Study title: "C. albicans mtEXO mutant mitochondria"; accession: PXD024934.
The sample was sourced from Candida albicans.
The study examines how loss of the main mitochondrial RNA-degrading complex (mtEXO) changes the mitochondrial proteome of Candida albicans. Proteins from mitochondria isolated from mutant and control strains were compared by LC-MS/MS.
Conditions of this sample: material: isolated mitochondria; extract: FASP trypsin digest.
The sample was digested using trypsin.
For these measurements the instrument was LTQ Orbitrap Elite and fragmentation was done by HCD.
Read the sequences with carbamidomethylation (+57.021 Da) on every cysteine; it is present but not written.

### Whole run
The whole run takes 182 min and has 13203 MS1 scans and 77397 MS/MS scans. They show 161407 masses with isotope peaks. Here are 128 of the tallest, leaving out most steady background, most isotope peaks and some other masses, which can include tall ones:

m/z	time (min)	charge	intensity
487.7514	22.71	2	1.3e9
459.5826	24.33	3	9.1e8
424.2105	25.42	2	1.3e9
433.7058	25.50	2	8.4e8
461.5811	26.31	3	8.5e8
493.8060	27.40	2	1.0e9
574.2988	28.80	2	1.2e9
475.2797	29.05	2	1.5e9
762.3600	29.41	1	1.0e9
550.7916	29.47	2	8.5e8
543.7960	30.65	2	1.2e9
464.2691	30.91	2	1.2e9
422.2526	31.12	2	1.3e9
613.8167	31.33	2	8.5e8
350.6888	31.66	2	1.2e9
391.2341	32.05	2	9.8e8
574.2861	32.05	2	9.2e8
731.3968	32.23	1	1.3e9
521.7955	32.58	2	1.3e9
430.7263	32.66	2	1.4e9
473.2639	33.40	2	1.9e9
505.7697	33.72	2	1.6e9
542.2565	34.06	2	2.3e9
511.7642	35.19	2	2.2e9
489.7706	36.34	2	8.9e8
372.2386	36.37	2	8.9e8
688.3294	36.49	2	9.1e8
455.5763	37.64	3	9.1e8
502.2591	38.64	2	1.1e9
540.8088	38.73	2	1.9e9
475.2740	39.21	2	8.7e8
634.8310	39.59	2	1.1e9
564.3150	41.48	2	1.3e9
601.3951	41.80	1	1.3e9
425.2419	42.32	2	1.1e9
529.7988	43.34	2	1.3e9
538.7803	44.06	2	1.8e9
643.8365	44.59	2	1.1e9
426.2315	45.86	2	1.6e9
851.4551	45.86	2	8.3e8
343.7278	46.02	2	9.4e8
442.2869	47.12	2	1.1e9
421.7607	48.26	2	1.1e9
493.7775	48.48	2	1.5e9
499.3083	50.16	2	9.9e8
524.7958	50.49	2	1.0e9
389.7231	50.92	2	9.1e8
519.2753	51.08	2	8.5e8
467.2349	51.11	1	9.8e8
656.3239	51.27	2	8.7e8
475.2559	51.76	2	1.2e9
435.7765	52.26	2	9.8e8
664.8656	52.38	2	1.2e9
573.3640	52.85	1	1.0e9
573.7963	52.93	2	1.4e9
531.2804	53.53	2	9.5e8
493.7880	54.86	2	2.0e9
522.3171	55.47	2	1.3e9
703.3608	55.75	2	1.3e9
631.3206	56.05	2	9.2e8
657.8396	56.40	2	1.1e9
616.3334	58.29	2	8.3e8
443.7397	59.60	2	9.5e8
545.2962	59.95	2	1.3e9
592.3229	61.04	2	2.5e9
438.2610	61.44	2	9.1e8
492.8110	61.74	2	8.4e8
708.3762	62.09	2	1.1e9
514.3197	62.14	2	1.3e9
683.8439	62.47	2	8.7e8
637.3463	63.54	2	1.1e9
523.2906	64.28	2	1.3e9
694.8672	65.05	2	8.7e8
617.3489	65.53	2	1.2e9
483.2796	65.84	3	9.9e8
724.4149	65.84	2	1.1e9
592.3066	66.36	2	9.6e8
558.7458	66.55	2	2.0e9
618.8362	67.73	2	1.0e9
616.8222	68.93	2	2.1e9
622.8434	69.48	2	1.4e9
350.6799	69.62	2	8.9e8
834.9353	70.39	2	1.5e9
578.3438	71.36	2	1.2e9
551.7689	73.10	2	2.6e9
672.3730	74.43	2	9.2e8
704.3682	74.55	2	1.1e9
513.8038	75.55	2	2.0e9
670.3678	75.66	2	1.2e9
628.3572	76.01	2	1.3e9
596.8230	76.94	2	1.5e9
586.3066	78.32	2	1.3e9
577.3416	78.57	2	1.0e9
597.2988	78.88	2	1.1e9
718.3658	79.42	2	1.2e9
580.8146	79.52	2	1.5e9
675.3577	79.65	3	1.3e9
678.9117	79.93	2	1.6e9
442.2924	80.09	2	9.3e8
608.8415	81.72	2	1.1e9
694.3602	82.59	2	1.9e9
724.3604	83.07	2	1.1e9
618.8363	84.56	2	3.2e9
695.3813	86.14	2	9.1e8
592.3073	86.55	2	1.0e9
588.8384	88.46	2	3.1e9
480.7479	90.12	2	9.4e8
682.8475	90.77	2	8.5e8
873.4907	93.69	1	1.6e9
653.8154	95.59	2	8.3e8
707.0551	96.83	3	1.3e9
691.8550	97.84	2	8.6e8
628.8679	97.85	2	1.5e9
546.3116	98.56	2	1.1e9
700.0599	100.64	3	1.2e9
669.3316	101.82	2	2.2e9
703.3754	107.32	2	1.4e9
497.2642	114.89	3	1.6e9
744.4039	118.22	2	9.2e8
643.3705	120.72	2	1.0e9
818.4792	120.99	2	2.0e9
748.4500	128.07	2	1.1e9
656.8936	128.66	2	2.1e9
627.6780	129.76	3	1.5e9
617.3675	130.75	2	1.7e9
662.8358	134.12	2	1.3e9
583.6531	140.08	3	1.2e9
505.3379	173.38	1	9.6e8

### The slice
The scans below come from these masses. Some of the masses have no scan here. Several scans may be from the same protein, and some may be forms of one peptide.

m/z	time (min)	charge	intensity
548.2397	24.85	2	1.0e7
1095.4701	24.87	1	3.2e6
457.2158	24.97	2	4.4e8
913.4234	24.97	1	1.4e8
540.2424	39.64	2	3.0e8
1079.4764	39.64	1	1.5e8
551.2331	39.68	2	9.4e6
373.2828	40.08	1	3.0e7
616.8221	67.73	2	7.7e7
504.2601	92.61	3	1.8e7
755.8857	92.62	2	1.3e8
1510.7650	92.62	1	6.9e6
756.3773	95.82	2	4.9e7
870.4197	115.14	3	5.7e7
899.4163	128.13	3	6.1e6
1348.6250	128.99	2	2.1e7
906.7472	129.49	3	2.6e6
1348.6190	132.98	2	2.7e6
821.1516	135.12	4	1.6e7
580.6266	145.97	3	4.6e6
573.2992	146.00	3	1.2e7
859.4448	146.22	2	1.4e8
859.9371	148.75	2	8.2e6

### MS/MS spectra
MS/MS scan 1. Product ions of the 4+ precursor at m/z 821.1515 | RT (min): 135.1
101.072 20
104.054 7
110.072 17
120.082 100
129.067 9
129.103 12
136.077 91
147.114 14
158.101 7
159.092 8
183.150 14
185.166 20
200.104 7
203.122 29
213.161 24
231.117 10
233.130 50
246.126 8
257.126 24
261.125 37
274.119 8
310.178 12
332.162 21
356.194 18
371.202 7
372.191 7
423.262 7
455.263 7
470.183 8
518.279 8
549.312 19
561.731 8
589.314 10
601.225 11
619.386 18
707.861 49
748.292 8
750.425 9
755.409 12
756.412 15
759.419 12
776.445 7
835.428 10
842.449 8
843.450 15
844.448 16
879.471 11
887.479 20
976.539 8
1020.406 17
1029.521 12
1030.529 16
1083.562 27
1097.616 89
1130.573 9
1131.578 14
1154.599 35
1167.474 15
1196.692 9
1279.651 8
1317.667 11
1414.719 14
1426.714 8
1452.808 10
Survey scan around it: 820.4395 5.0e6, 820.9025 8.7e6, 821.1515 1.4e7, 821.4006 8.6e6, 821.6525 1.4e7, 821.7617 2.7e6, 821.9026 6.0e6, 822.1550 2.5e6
Assignments: 147.114 y1+ +K; 371.202 y3+ +SH; 518.279 y4+ +F; 589.314 y5+ +A; 759.419 y7+ +GL; 887.479 y9+ +GA; 1097.616 y11+ +PL; 549.312 y11++; 1196.692 y12+ +V; 1452.808 y15+ +GAQ; 776.445 y16++ +V; 470.183 b5+; 601.225 b6+ +M; 748.292 b7+ +F; 1020.406 b10+ +TNG; 1167.474 b11+ +F; 129.103 y1-H2O+; 129.067 int. GA; 185.166 int. IV-CO; 200.104 int. AQ; 213.161 int. IV; 257.126 int. GAQ; 356.194 int. VGAQ; 101.072 Q immonium; 104.054 M immonium; 110.072 H immonium; 120.082 F immonium; 136.077 Y immonium
Assignment: GGSMHMFTNGFYGGN[+0.9840]GIVGAQVPLGAGLAFSHK as its M+1 isotope
ID confidence: good
From: Pyruvate dehydrogenase E1 component subunit alpha (PDA1, Q5A0Z9)

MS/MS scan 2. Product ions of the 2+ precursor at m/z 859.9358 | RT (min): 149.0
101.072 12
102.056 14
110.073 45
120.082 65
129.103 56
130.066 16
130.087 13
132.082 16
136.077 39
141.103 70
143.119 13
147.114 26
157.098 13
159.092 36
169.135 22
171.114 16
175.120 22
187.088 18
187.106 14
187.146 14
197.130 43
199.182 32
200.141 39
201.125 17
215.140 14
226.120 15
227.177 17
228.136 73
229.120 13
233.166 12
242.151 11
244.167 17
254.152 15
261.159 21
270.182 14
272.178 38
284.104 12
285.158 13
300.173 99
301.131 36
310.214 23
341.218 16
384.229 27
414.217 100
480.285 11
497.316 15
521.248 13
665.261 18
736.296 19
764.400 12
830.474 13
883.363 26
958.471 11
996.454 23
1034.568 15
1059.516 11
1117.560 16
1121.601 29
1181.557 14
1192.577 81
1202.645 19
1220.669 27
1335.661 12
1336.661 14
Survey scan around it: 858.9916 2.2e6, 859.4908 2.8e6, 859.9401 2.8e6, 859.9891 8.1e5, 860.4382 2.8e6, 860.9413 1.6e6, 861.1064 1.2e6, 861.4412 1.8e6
Assignments: 147.114 y1+ +K; 261.159 y2+ +N; 665.261 y5+ +CEN[+0.9840]; 736.296 y6+ +A; 883.363 y7+ +F; 996.454 y8+ +I; 1192.577 y10+ +PV; 300.173 b2+ +LW; 414.217 b3+ +N; 129.103 y1-H2O+; 130.087 y1-NH3+; 272.178 a2+; 310.214 int. LPV; 102.056 E immonium; 120.082 F immonium; 159.092 W immonium
Assignment: LWNLPVIFACEN[+0.9840]NK
ID confidence: good
Other possibilities: LWNLPVIFACENN[+0.9840]K [speculative]
From: Pyruvate dehydrogenase E1 component subunit alpha (PDA1, Q5A0Z9)

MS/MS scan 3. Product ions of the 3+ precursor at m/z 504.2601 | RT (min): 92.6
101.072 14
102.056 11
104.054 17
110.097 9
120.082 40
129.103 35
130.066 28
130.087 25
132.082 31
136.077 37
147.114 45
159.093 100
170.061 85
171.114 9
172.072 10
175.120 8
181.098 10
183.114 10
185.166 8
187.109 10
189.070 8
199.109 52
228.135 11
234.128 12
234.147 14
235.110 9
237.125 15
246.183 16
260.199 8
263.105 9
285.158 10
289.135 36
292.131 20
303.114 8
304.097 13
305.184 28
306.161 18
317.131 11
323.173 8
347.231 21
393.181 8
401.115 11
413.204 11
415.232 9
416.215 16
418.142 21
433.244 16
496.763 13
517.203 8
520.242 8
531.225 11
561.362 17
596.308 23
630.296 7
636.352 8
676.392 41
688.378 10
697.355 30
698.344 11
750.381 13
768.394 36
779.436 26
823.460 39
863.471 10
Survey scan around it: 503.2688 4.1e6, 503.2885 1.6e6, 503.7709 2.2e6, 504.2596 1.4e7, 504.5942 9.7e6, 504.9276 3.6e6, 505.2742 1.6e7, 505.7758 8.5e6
Assignments: 147.114 y1+ +K; 234.147 y2+ +S; 305.184 y3+ +A; 433.244 y4+ +Q; 596.308 y5+ +Y; 697.355 y6+ +T; 768.394 y7+ +A; 228.135 b2+ +IN; 285.158 b3+ +G; 531.225 b5+ +MD; 630.296 b6+ +V; 129.103 y1-H2O+; 130.087 y1-NH3+; 415.232 y4-H2O+; 416.215 y4-NH3+; 750.381 y7-H2O+; 863.471 y8-H2O+; 303.114 int. NGM; 304.097 int. GMD; 393.181 int. TYQ; 418.142 int. NGMD; 101.072 Q immonium; 104.054 M immonium; 136.077 Y immonium
Assignment: INGMDVLATYQASK
ID confidence: firm
From: Pyruvate dehydrogenase E1 component subunit alpha (PDA1, Q5A0Z9)

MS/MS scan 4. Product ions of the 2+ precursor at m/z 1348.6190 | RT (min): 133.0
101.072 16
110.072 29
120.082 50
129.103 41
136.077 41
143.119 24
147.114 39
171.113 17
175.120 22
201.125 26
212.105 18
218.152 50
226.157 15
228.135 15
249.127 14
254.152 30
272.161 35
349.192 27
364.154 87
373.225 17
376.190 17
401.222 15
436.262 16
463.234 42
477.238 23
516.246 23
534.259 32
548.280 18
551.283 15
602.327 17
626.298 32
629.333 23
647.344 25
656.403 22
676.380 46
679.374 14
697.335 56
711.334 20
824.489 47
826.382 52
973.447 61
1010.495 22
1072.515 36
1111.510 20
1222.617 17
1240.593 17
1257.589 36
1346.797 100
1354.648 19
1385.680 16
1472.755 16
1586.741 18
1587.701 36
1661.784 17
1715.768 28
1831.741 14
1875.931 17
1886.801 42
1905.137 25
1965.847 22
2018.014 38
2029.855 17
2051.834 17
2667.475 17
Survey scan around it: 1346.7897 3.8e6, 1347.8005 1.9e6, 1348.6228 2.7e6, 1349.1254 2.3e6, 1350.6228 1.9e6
Assignments: 147.114 y1+ +K; 218.152 y2+ +A; 349.192 y3+ +M; 463.234 y4+ +N; 626.298 y5+ +Y; 697.335 y6+ +A; 826.382 y7+ +E; 973.447 y8+ +F; 1072.515 y9+ +V; 1257.589 y11+ +GQ; 1586.741 y14+ +SNQ; 171.113 b2+ +AV; 272.161 b3+ +T; 534.259 b5+ +FD; 647.344 b6+ +L; 129.103 y1-H2O+; 201.125 y2-NH3+; 254.152 b3-H2O+; 401.222 b4-H2O+; 516.246 b5-H2O+; 629.333 b6-H2O+; 143.119 a2+; 228.135 int. QV; 364.154 int. TFD; 376.190 int. FDL; 477.238 int. TFDL; 101.072 Q immonium; 120.082 F immonium; 136.077 Y immonium
Assignment: AVTFDLYGDGASNQGQVFEAYNMAK
ID confidence: good
From: Pyruvate dehydrogenase E1 component subunit alpha (PDA1, Q5A0Z9)

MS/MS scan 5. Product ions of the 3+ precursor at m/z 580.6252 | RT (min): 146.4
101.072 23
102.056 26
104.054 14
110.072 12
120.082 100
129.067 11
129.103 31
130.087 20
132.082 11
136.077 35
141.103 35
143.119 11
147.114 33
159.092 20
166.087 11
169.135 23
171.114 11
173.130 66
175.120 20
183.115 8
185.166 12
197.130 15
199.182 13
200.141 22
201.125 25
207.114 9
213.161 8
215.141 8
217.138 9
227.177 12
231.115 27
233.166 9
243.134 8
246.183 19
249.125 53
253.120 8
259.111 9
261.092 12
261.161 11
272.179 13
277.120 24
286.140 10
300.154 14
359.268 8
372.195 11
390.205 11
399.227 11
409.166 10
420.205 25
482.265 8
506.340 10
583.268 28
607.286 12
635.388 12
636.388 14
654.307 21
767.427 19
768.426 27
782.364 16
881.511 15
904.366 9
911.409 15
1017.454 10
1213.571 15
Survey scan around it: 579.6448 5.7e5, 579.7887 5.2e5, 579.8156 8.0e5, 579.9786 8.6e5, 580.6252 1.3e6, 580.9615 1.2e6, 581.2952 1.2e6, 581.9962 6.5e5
Assignments: 147.114 y1+ +K; 261.161 y2+ +N; 904.366 y7+; 1017.454 y8+ +I; 1213.571 y10+ +PV; 607.286 y10++; 129.103 y1-H2O+; 130.087 y1-NH3+; 272.179 a2+; 120.082 F immonium; 159.092 W immonium
Assignment: LWNLPVIFACENNK + a sodium ion in place of a proton (+21.982 Da) (site open)
ID confidence: tentative
From: Pyruvate dehydrogenase E1 component subunit alpha (PDA1, Q5A0Z9), if the peptide is right

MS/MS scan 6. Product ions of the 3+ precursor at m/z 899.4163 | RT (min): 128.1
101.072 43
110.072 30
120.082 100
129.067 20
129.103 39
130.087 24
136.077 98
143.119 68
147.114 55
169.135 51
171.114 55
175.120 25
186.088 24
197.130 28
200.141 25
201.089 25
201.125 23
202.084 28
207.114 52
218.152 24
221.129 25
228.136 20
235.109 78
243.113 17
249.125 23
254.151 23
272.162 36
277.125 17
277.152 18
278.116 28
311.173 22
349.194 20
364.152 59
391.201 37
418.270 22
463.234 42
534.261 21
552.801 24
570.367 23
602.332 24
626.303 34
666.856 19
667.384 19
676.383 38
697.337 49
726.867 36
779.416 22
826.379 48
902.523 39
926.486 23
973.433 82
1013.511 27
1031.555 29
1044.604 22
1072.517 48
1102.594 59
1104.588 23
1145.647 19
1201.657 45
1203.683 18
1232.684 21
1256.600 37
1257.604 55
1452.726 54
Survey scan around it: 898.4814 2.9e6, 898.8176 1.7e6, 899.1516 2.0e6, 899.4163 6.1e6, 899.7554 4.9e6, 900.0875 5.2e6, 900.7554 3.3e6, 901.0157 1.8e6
The same neutral mass as scan 4, at another charge, but 5 min earlier. Shared peaks include scan 4's y2+, y3+, y4+, y5+, y6+, y7+, y9+ and y11+.
Assignments: 147.114 y1+ +K; 218.152 y2+ +A; 349.194 y3+ +M; 463.234 y4+ +N; 626.303 y5+ +Y; 697.337 y6+ +A; 826.379 y7+ +E; 1072.517 y9+ +VF; 1257.604 y11+ +GQ; 171.114 b2+ +AV; 272.162 b3+ +T; 534.261 b5+ +FD; 129.103 y1-H2O+; 130.087 y1-NH3+; 200.141 y2-H2O+; 201.125 y2-NH3+; 254.151 b3-H2O+; 143.119 a2+; 364.152 int. TFD; 101.072 Q immonium; 120.082 F immonium; 136.077 Y immonium
Assignment: AVTFDLYGDGASNQGQVFEAYNMAK
ID confidence: firm
From: Pyruvate dehydrogenase E1 component subunit alpha (PDA1, Q5A0Z9)

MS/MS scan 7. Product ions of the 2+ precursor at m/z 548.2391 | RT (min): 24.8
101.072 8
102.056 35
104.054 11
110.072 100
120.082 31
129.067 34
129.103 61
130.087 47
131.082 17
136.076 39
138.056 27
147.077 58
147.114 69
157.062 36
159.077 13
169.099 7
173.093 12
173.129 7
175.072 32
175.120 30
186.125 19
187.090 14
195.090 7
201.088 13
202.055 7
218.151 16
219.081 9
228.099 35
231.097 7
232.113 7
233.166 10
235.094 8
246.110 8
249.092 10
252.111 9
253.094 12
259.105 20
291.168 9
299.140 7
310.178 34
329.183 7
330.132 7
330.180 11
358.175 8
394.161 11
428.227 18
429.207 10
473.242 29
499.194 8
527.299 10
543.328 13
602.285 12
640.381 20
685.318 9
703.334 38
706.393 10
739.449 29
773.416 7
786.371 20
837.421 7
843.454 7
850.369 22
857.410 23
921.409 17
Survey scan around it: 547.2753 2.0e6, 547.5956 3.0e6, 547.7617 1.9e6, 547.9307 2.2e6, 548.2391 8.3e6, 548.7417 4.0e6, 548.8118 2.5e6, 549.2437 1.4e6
Assignments: 147.114 y1+ +K; 310.178 y2+ +Y; 473.242 y3+ +Y; 602.285 y4+ +E; 703.334 y5+ +T; 850.369 y6+ +M[+15.9949]; 921.409 y7+ +A; 175.072 b2+ +SS; 246.110 b3+ +A; 129.103 y1-H2O+; 130.087 y1-NH3+; 685.318 y5-H2O+; 786.371 y6-CH4SO+; 857.410 y7-CH4SO+; 157.062 b2-H2O+; 228.099 b3-H2O+; 147.077 a2+; 394.161 int. TEY; 102.056 E immonium; 104.054 M immonium; 136.076 Y immonium
Assignment: SSAM[+15.9949]TEYYK
ID confidence: firm
From: Pyruvate dehydrogenase E1 component subunit alpha (PDA1, Q5A0Z9)
Likely also present: GSNVVIVHGSK/2 at m/z 548.81, with 259.105 b3+; 291.168 y3+; 358.175 b4+; 428.227 y4+; 527.299 y5+; 640.381 y6+; 739.449 y7+

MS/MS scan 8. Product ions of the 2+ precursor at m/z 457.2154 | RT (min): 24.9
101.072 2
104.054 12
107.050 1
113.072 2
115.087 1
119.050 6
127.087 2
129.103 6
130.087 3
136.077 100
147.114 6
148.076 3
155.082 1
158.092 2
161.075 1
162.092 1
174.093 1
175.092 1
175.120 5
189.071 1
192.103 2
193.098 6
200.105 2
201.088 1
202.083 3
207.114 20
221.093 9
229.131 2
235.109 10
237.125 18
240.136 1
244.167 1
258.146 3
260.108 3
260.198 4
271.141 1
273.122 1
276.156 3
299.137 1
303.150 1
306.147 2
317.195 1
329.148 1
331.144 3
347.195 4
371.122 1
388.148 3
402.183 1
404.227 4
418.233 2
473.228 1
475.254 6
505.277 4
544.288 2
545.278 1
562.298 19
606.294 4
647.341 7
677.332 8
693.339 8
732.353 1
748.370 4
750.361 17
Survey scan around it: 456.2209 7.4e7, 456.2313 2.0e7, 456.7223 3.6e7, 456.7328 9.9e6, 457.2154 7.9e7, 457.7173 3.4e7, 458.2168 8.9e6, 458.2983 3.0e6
Assignments: 175.120 y1+ +R; 317.195 y3+ +AA; 404.227 y4+ +S; 505.277 y5+ +T; 562.298 y6+ +G; 693.339 y7+ +M; 750.361 y8+ +G; 221.093 b2+ +YG; 158.092 y1-NH3+; 229.131 y2-NH3+; 544.288 y6-H2O+; 732.353 y8-H2O+; 193.098 a2+; 161.075 int. GM-CO; 189.071 int. GM; 104.054 M immonium; 136.077 Y immonium
Assignment: YGMGTSAAR
ID confidence: firm
From: Pyruvate dehydrogenase E1 component subunit alpha (PDA1, Q5A0Z9)

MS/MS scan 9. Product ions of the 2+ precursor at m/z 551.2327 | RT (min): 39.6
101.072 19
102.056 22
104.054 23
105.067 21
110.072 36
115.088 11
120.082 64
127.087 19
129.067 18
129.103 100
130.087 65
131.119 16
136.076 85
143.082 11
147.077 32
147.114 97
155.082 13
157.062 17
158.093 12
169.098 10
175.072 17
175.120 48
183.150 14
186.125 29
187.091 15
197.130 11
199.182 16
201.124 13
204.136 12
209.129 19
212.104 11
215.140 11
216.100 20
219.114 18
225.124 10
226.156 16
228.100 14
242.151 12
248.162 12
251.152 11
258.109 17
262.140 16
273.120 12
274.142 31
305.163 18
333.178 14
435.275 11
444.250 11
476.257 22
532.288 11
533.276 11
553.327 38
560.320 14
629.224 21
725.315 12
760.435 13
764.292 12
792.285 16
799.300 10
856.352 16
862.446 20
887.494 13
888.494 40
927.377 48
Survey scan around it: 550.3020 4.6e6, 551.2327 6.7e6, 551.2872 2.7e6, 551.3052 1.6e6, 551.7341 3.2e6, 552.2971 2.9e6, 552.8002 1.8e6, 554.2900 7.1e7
Relative to scan 7, this peptide measures about 5.99 Da heavier. Recurring here: scan 7's b2+ and y1+. Shifted by that mass: scan 7's y6+ to 856.352.
Assignments: 147.114 y1+ +K; 725.315 y5+; 856.352 y6+ +M; 175.072 b2+ +SS; 629.224 b6+; 792.285 b7+ +Y; 129.103 y1-H2O+; 130.087 y1-NH3+; 157.062 b2-H2O+; 228.100 b3-H2O+; 147.077 a2+; 764.292 a7+; 104.054 M immonium; 136.076 Y immonium
Assignment: SSAMTEYYK plus a sodium ion in place of a proton (+21.982 Da), site not determined
ID confidence: good
From: Pyruvate dehydrogenase E1 component subunit alpha (PDA1, Q5A0Z9)

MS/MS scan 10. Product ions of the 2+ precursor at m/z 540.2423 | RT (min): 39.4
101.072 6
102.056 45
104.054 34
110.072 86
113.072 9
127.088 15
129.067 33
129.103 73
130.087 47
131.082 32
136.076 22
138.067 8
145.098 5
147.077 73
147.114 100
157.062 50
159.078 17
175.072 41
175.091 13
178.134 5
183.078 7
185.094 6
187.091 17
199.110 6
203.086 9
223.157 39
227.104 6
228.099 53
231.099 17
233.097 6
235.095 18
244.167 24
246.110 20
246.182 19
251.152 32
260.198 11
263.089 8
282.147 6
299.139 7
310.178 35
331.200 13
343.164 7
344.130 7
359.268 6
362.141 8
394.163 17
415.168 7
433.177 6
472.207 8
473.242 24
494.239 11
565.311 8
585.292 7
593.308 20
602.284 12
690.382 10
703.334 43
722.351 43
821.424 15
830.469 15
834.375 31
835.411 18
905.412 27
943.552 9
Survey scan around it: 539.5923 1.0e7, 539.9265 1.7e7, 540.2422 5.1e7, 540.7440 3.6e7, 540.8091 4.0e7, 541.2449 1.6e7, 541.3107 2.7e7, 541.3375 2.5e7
Against scan 7, the neutral mass is about 15.99 Da lighter. Recurring here: scan 7's b2+, b3+, y1+, y2+, y3+, y4+ and y5+. Shifted by that mass: scan 7's y6+ to 834.375, y7+ to 905.412.
Assignments: 147.114 y1+ +K; 310.178 y2+ +Y; 473.242 y3+ +Y; 602.284 y4+ +E; 703.334 y5+ +T; 834.375 y6+ +M; 905.412 y7+ +A; 175.072 b2+ +SS; 246.110 b3+ +A; 129.103 y1-H2O+; 130.087 y1-NH3+; 343.164 y5-H2O++; 157.062 b2-H2O+; 228.099 b3-H2O+; 147.077 a2+; 131.082 int. SA-CO; 159.078 int. SA; 175.091 int. AM-CO; 203.086 int. AM; 231.099 int. TE; 233.097 int. MT; 344.130 int. MTE-H2O; 362.141 int. MTE; 394.163 int. TEY; 433.177 int. AMTE; 102.056 E immonium; 104.054 M immonium; 136.076 Y immonium
Assignment: SSAMTEYYK
ID confidence: firm
From: Pyruvate dehydrogenase E1 component subunit alpha (PDA1, Q5A0Z9)
Likely also present: HLENVEIVK/2 at m/z 540.81, with 246.182 y2+; 251.152 b2+; 359.268 y3+; 494.239 b4+; 593.308 b5+; 722.351 b6+; 830.469 y7+; 943.552 y8+

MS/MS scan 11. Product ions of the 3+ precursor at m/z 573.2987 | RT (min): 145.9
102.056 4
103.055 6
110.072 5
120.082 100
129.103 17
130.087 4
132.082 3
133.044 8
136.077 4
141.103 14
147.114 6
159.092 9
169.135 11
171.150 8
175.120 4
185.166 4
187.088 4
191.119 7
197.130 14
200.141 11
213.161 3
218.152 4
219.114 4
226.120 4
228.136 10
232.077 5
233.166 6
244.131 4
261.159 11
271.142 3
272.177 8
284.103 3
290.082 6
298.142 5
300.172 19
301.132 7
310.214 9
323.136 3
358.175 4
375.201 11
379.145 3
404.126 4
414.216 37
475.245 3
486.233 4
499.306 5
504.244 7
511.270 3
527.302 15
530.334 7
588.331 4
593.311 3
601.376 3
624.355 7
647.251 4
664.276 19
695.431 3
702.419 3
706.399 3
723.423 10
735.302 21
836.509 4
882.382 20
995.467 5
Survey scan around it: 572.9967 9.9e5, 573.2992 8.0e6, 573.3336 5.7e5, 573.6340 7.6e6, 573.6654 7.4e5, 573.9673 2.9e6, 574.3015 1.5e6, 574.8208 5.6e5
Relative to scan 2, the neutral mass is about 0.98 Da lighter. Recurring here: that scan's b2+, b3+, y1+ and y2+. Moved by the same mass: scan 2's y5+ to 664.276, y7+ to 882.382, y8+ to 995.467.
Assignments: 147.114 y1+ +K; 261.159 y2+ +N; 375.201 y3+ +N; 504.244 y4+ +E; 664.276 y5+ +C; 882.382 y7+ +FA; 995.467 y8+ +I; 300.172 b2+ +LW; 414.216 b3+ +N; 527.302 b4+ +L; 624.355 b5+ +P; 723.423 b6+ +V; 836.509 b7+ +I; 129.103 y1-H2O+; 130.087 y1-NH3+; 244.131 y2-NH3+; 358.175 y3-NH3+; 486.233 y4-H2O+; 647.251 y5-NH3+; 706.399 b6-NH3+; 272.177 a2+; 499.306 a4+; 695.431 a6+; 169.135 int. PV-CO; 185.166 int. VI-CO; 191.119 int. FA-CO; 197.130 int. PV; 200.141 int. NL-CO; 213.161 int. VI; 219.114 int. FA; 228.136 int. NL; 232.077 int. AC; 290.082 int. CE; 301.132 int. WN; 310.214 int. LPV; 379.145 int. FAC; 404.126 int. CEN; 511.270 int. WNLP; 102.056 E immonium; 120.082 F immonium; 133.044 C(cam) immonium; 159.092 W immonium
Assignment: LWNLPVIFACENNK
ID confidence: firm
From: Pyruvate dehydrogenase E1 component subunit alpha (PDA1, Q5A0Z9)

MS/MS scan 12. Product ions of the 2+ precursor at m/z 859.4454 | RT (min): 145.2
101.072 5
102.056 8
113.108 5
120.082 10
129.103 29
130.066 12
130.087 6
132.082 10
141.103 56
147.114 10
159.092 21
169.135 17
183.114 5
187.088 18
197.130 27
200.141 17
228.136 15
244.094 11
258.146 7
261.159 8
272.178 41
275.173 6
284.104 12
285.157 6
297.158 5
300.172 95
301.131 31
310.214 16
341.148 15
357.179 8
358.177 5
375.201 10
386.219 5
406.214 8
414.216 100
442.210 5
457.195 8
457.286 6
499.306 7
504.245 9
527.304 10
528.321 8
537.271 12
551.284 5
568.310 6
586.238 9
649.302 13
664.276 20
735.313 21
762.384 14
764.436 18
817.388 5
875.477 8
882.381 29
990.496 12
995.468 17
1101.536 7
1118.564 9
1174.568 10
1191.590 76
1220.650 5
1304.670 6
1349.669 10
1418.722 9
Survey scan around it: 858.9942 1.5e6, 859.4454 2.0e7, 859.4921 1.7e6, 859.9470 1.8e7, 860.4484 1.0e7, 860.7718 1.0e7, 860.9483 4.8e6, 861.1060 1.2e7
The same neutral mass as scan 11, at another charge. Shared peaks include that scan's b4+, y1+, y2+, y3+, y4+, y5+, y7+ and y8+.
Assignments: 147.114 y1+ +K; 261.159 y2+ +N; 375.201 y3+ +N; 504.245 y4+ +E; 664.276 y5+ +C; 735.313 y6+ +A; 882.381 y7+ +F; 995.468 y8+ +I; 1191.590 y10+ +PV; 1304.670 y11+ +L; 1418.722 y12+ +N; 300.172 b2+ +LW; 414.216 b3+ +N; 527.304 b4+ +L; 129.103 y1-H2O+; 130.087 y1-NH3+; 358.177 y3-NH3+; 1174.568 y10-NH3+; 272.178 a2+; 386.219 a3+; 499.306 a4+; 169.135 int. PV-CO; 197.130 int. PV; 200.141 int. NL-CO; 228.136 int. NL; 244.094 int. EN; 301.131 int. WN; 310.214 int. LPV; 457.286 int. PVIF; 528.321 int. PVIFA; 102.056 E immonium; 120.082 F immonium; 159.092 W immonium
Assignment: LWNLPVIFACENNK
ID confidence: firm
From: Pyruvate dehydrogenase E1 component subunit alpha (PDA1, Q5A0Z9)

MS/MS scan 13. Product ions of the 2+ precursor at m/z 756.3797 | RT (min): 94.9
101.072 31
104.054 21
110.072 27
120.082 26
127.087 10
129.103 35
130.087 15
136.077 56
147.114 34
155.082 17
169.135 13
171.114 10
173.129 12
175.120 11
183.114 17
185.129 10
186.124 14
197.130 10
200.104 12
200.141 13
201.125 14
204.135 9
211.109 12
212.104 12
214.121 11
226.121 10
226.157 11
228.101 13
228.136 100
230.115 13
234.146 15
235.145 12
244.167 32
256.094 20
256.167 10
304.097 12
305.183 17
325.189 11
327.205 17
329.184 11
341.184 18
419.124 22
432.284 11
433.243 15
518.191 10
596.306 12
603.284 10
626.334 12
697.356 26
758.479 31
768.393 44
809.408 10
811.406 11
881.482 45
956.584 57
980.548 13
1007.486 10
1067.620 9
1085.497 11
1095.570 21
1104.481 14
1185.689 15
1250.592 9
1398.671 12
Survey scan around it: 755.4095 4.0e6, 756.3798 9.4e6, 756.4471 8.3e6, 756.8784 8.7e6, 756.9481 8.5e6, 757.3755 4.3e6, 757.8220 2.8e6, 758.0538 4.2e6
Assignments: none made
Assignment: not identified

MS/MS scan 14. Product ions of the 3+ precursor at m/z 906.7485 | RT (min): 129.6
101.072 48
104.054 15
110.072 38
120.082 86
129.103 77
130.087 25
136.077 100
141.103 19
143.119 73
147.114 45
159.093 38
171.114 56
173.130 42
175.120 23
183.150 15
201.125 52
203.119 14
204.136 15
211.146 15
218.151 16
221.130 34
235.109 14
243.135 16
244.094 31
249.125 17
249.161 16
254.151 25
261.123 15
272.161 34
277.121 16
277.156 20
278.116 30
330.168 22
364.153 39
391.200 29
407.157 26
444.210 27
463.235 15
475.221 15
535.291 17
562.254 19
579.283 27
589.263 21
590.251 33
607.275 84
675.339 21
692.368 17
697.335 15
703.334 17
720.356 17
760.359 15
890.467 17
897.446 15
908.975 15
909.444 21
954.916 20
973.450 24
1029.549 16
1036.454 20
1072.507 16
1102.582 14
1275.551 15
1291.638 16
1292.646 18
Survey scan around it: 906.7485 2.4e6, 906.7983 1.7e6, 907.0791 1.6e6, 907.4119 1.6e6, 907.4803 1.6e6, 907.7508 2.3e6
Assignments: 147.114 y1+ +K; 218.151 y2+ +A; 463.235 y4+ +NM; 697.335 y6+ +AY; 973.450 y8+ +FE; 1072.507 y9+ +V; 954.916 y18++; 1036.454 y19++ +Y; 171.114 b2+ +AV; 272.161 b3+ +T; 129.103 y1-H2O+; 130.087 y1-NH3+; 201.125 y2-NH3+; 254.151 b3-H2O+; 143.119 a2+; 364.153 int. TFD; 101.072 Q immonium; 104.054 M immonium; 120.082 F immonium; 136.077 Y immonium
Assignment: AVTFDLYGDGASNQGQVFEAYNMAK with a sodium ion in place of a proton (+21.982 Da); the site is not settled
ID confidence: tentative
From: Pyruvate dehydrogenase E1 component subunit alpha (PDA1, Q5A0Z9), if the peptide is right

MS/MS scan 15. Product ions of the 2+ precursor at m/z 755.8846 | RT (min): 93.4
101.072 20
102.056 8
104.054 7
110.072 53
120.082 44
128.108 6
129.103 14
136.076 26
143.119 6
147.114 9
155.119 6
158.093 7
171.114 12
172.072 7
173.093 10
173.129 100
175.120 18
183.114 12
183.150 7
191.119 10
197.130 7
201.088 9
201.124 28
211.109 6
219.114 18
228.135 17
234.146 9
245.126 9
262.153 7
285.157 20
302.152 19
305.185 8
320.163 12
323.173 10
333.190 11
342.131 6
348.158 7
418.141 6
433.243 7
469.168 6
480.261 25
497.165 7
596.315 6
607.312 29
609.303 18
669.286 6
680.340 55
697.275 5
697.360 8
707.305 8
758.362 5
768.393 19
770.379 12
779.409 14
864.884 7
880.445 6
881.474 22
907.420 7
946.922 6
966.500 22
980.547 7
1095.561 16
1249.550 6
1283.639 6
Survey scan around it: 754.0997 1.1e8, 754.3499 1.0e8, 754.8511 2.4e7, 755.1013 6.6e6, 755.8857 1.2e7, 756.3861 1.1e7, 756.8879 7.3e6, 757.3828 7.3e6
Same neutral mass as scan 3, at another charge. The peaks in common include that scan's b2+, b3+, y1+, y2+, y3+, y4+, y6+ and y7+.
Assignments: 147.114 y1+ +K; 234.146 y2+ +S; 305.185 y3+ +A; 433.243 y4+ +Q; 697.360 y6+ +TY; 768.393 y7+ +A; 881.474 y8+ +L; 980.547 y9+ +V; 1283.639 y12+ +GMD; 228.135 b2+ +IN; 285.157 b3+ +G; 129.103 y1-H2O+; 211.109 b2-NH3+; 418.141 int. NGMD; 101.072 Q immonium; 104.054 M immonium; 136.076 Y immonium
Assignment: INGMDVLATYQASK
ID confidence: firm
From: Pyruvate dehydrogenase E1 component subunit alpha (PDA1, Q5A0Z9)

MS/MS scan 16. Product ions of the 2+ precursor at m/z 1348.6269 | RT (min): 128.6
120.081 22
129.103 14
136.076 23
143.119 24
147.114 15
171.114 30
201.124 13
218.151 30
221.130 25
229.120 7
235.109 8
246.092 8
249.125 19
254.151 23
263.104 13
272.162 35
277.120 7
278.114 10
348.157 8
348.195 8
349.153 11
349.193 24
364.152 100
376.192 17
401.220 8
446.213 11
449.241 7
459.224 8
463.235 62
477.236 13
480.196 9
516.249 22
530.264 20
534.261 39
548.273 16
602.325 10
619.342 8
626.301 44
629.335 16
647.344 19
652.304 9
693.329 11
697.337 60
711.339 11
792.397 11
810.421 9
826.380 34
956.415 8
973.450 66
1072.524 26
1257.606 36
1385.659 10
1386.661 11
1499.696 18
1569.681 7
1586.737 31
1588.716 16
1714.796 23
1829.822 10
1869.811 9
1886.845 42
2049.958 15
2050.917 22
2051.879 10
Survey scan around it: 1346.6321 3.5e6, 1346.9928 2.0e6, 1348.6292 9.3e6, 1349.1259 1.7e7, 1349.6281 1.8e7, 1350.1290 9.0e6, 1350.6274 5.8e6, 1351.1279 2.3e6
Same neutral mass as scan 6, in a different charge state and at about the same time. Shared peaks include scan 6's y2+, y3+, y4+, y5+, y6+, y7+, y9+ and y11+.
Assignments: 147.114 y1+ +K; 218.151 y2+ +A; 349.193 y3+ +M; 463.235 y4+ +N; 626.301 y5+ +Y; 697.337 y6+ +A; 826.380 y7+ +E; 973.450 y8+ +F; 1072.524 y9+ +V; 1257.606 y11+ +GQ; 1385.659 y12+ +Q; 693.329 y12++; 1499.696 y13+ +N; 1586.737 y14+ +S; 1714.796 y16+ +GA; 1829.822 y17+ +D; 1886.845 y18+ +G; 171.114 b2+ +AV; 272.162 b3+ +T; 534.261 b5+ +FD; 647.344 b6+ +L; 129.103 y1-H2O+; 201.124 y2-NH3+; 446.213 y4-NH3+; 956.415 y8-NH3+; 1869.811 y18-NH3+; 254.151 b3-H2O+; 401.220 b4-H2O+; 516.249 b5-H2O+; 629.335 b6-H2O+; 792.397 b7-H2O+; 143.119 a2+; 221.130 int. TF-CO; 229.120 int. DL; 235.109 int. AY; 246.092 int. NM; 249.125 int. TF; 263.104 int. FD; 277.120 int. FE; 278.114 int. YN; 348.157 int. FEA; 348.195 int. VTF; 349.153 int. AYN; 364.152 int. TFD; 376.192 int. FDL; 477.236 int. TFDL; 480.196 int. AYNM; 120.081 F immonium; 136.076 Y immonium; 1386.661 y12+ M+1
Assignment: AVTFDLYGDGASNQGQVFEAYNMAK
ID confidence: firm
From: Pyruvate dehydrogenase E1 component subunit alpha (PDA1, Q5A0Z9)

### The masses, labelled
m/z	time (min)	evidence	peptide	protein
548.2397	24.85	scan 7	SSAM[+15.9949]TEYYK	PDA1
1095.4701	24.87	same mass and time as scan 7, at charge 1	SSAM[+15.9949]TEYYK	PDA1
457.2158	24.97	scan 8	YGMGTSAAR	PDA1
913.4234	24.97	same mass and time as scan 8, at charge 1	YGMGTSAAR	PDA1
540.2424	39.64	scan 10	SSAMTEYYK	PDA1
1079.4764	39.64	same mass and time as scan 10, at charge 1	SSAMTEYYK	PDA1
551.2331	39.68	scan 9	SSAMTEYYK with a sodium ion in place of a proton (+21.982 Da); the site is not settled	PDA1
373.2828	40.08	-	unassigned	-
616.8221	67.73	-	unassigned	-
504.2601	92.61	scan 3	INGMDVLATYQASK	PDA1
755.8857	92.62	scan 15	INGMDVLATYQASK	PDA1
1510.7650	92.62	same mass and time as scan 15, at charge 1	INGMDVLATYQASK	PDA1
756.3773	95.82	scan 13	unassigned	-
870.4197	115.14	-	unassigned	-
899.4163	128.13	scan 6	AVTFDLYGDGASNQGQVFEAYNMAK	PDA1
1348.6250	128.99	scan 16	AVTFDLYGDGASNQGQVFEAYNMAK	PDA1
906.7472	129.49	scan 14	AVTFDLYGDGASNQGQVFEAYNMAK with a sodium ion in place of a proton (+21.982 Da) (unlocalised) (only a guess)	PDA1, if the peptide is right
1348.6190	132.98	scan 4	AVTFDLYGDGASNQGQVFEAYNMAK	PDA1
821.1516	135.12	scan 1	GGSMHMFTNGFYGGN[+0.9840]GIVGAQVPLGAGLAFSHK as its M+1 isotope	PDA1
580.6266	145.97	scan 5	LWNLPVIFACENNK plus a sodium ion in place of a proton (+21.982 Da), site not determined (only a guess)	PDA1, if the peptide is right
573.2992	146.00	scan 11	LWNLPVIFACENNK	PDA1
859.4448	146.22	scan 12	LWNLPVIFACENNK	PDA1
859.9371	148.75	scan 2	LWNLPVIFACEN[+0.9840]NK (site uncertain)	PDA1

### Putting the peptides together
- Scans 1, 2, 3, 4, 6, 7, 8, 9, 10, 11, 12, 15 and 16: 6 peptides of Pyruvate dehydrogenase E1 component subunit alpha (PDA1, Q5A0Z9). These scans cover residues 150-182, 188-244 and 254-267 of its 401 residues. Scans 5 and 14 may belong here too.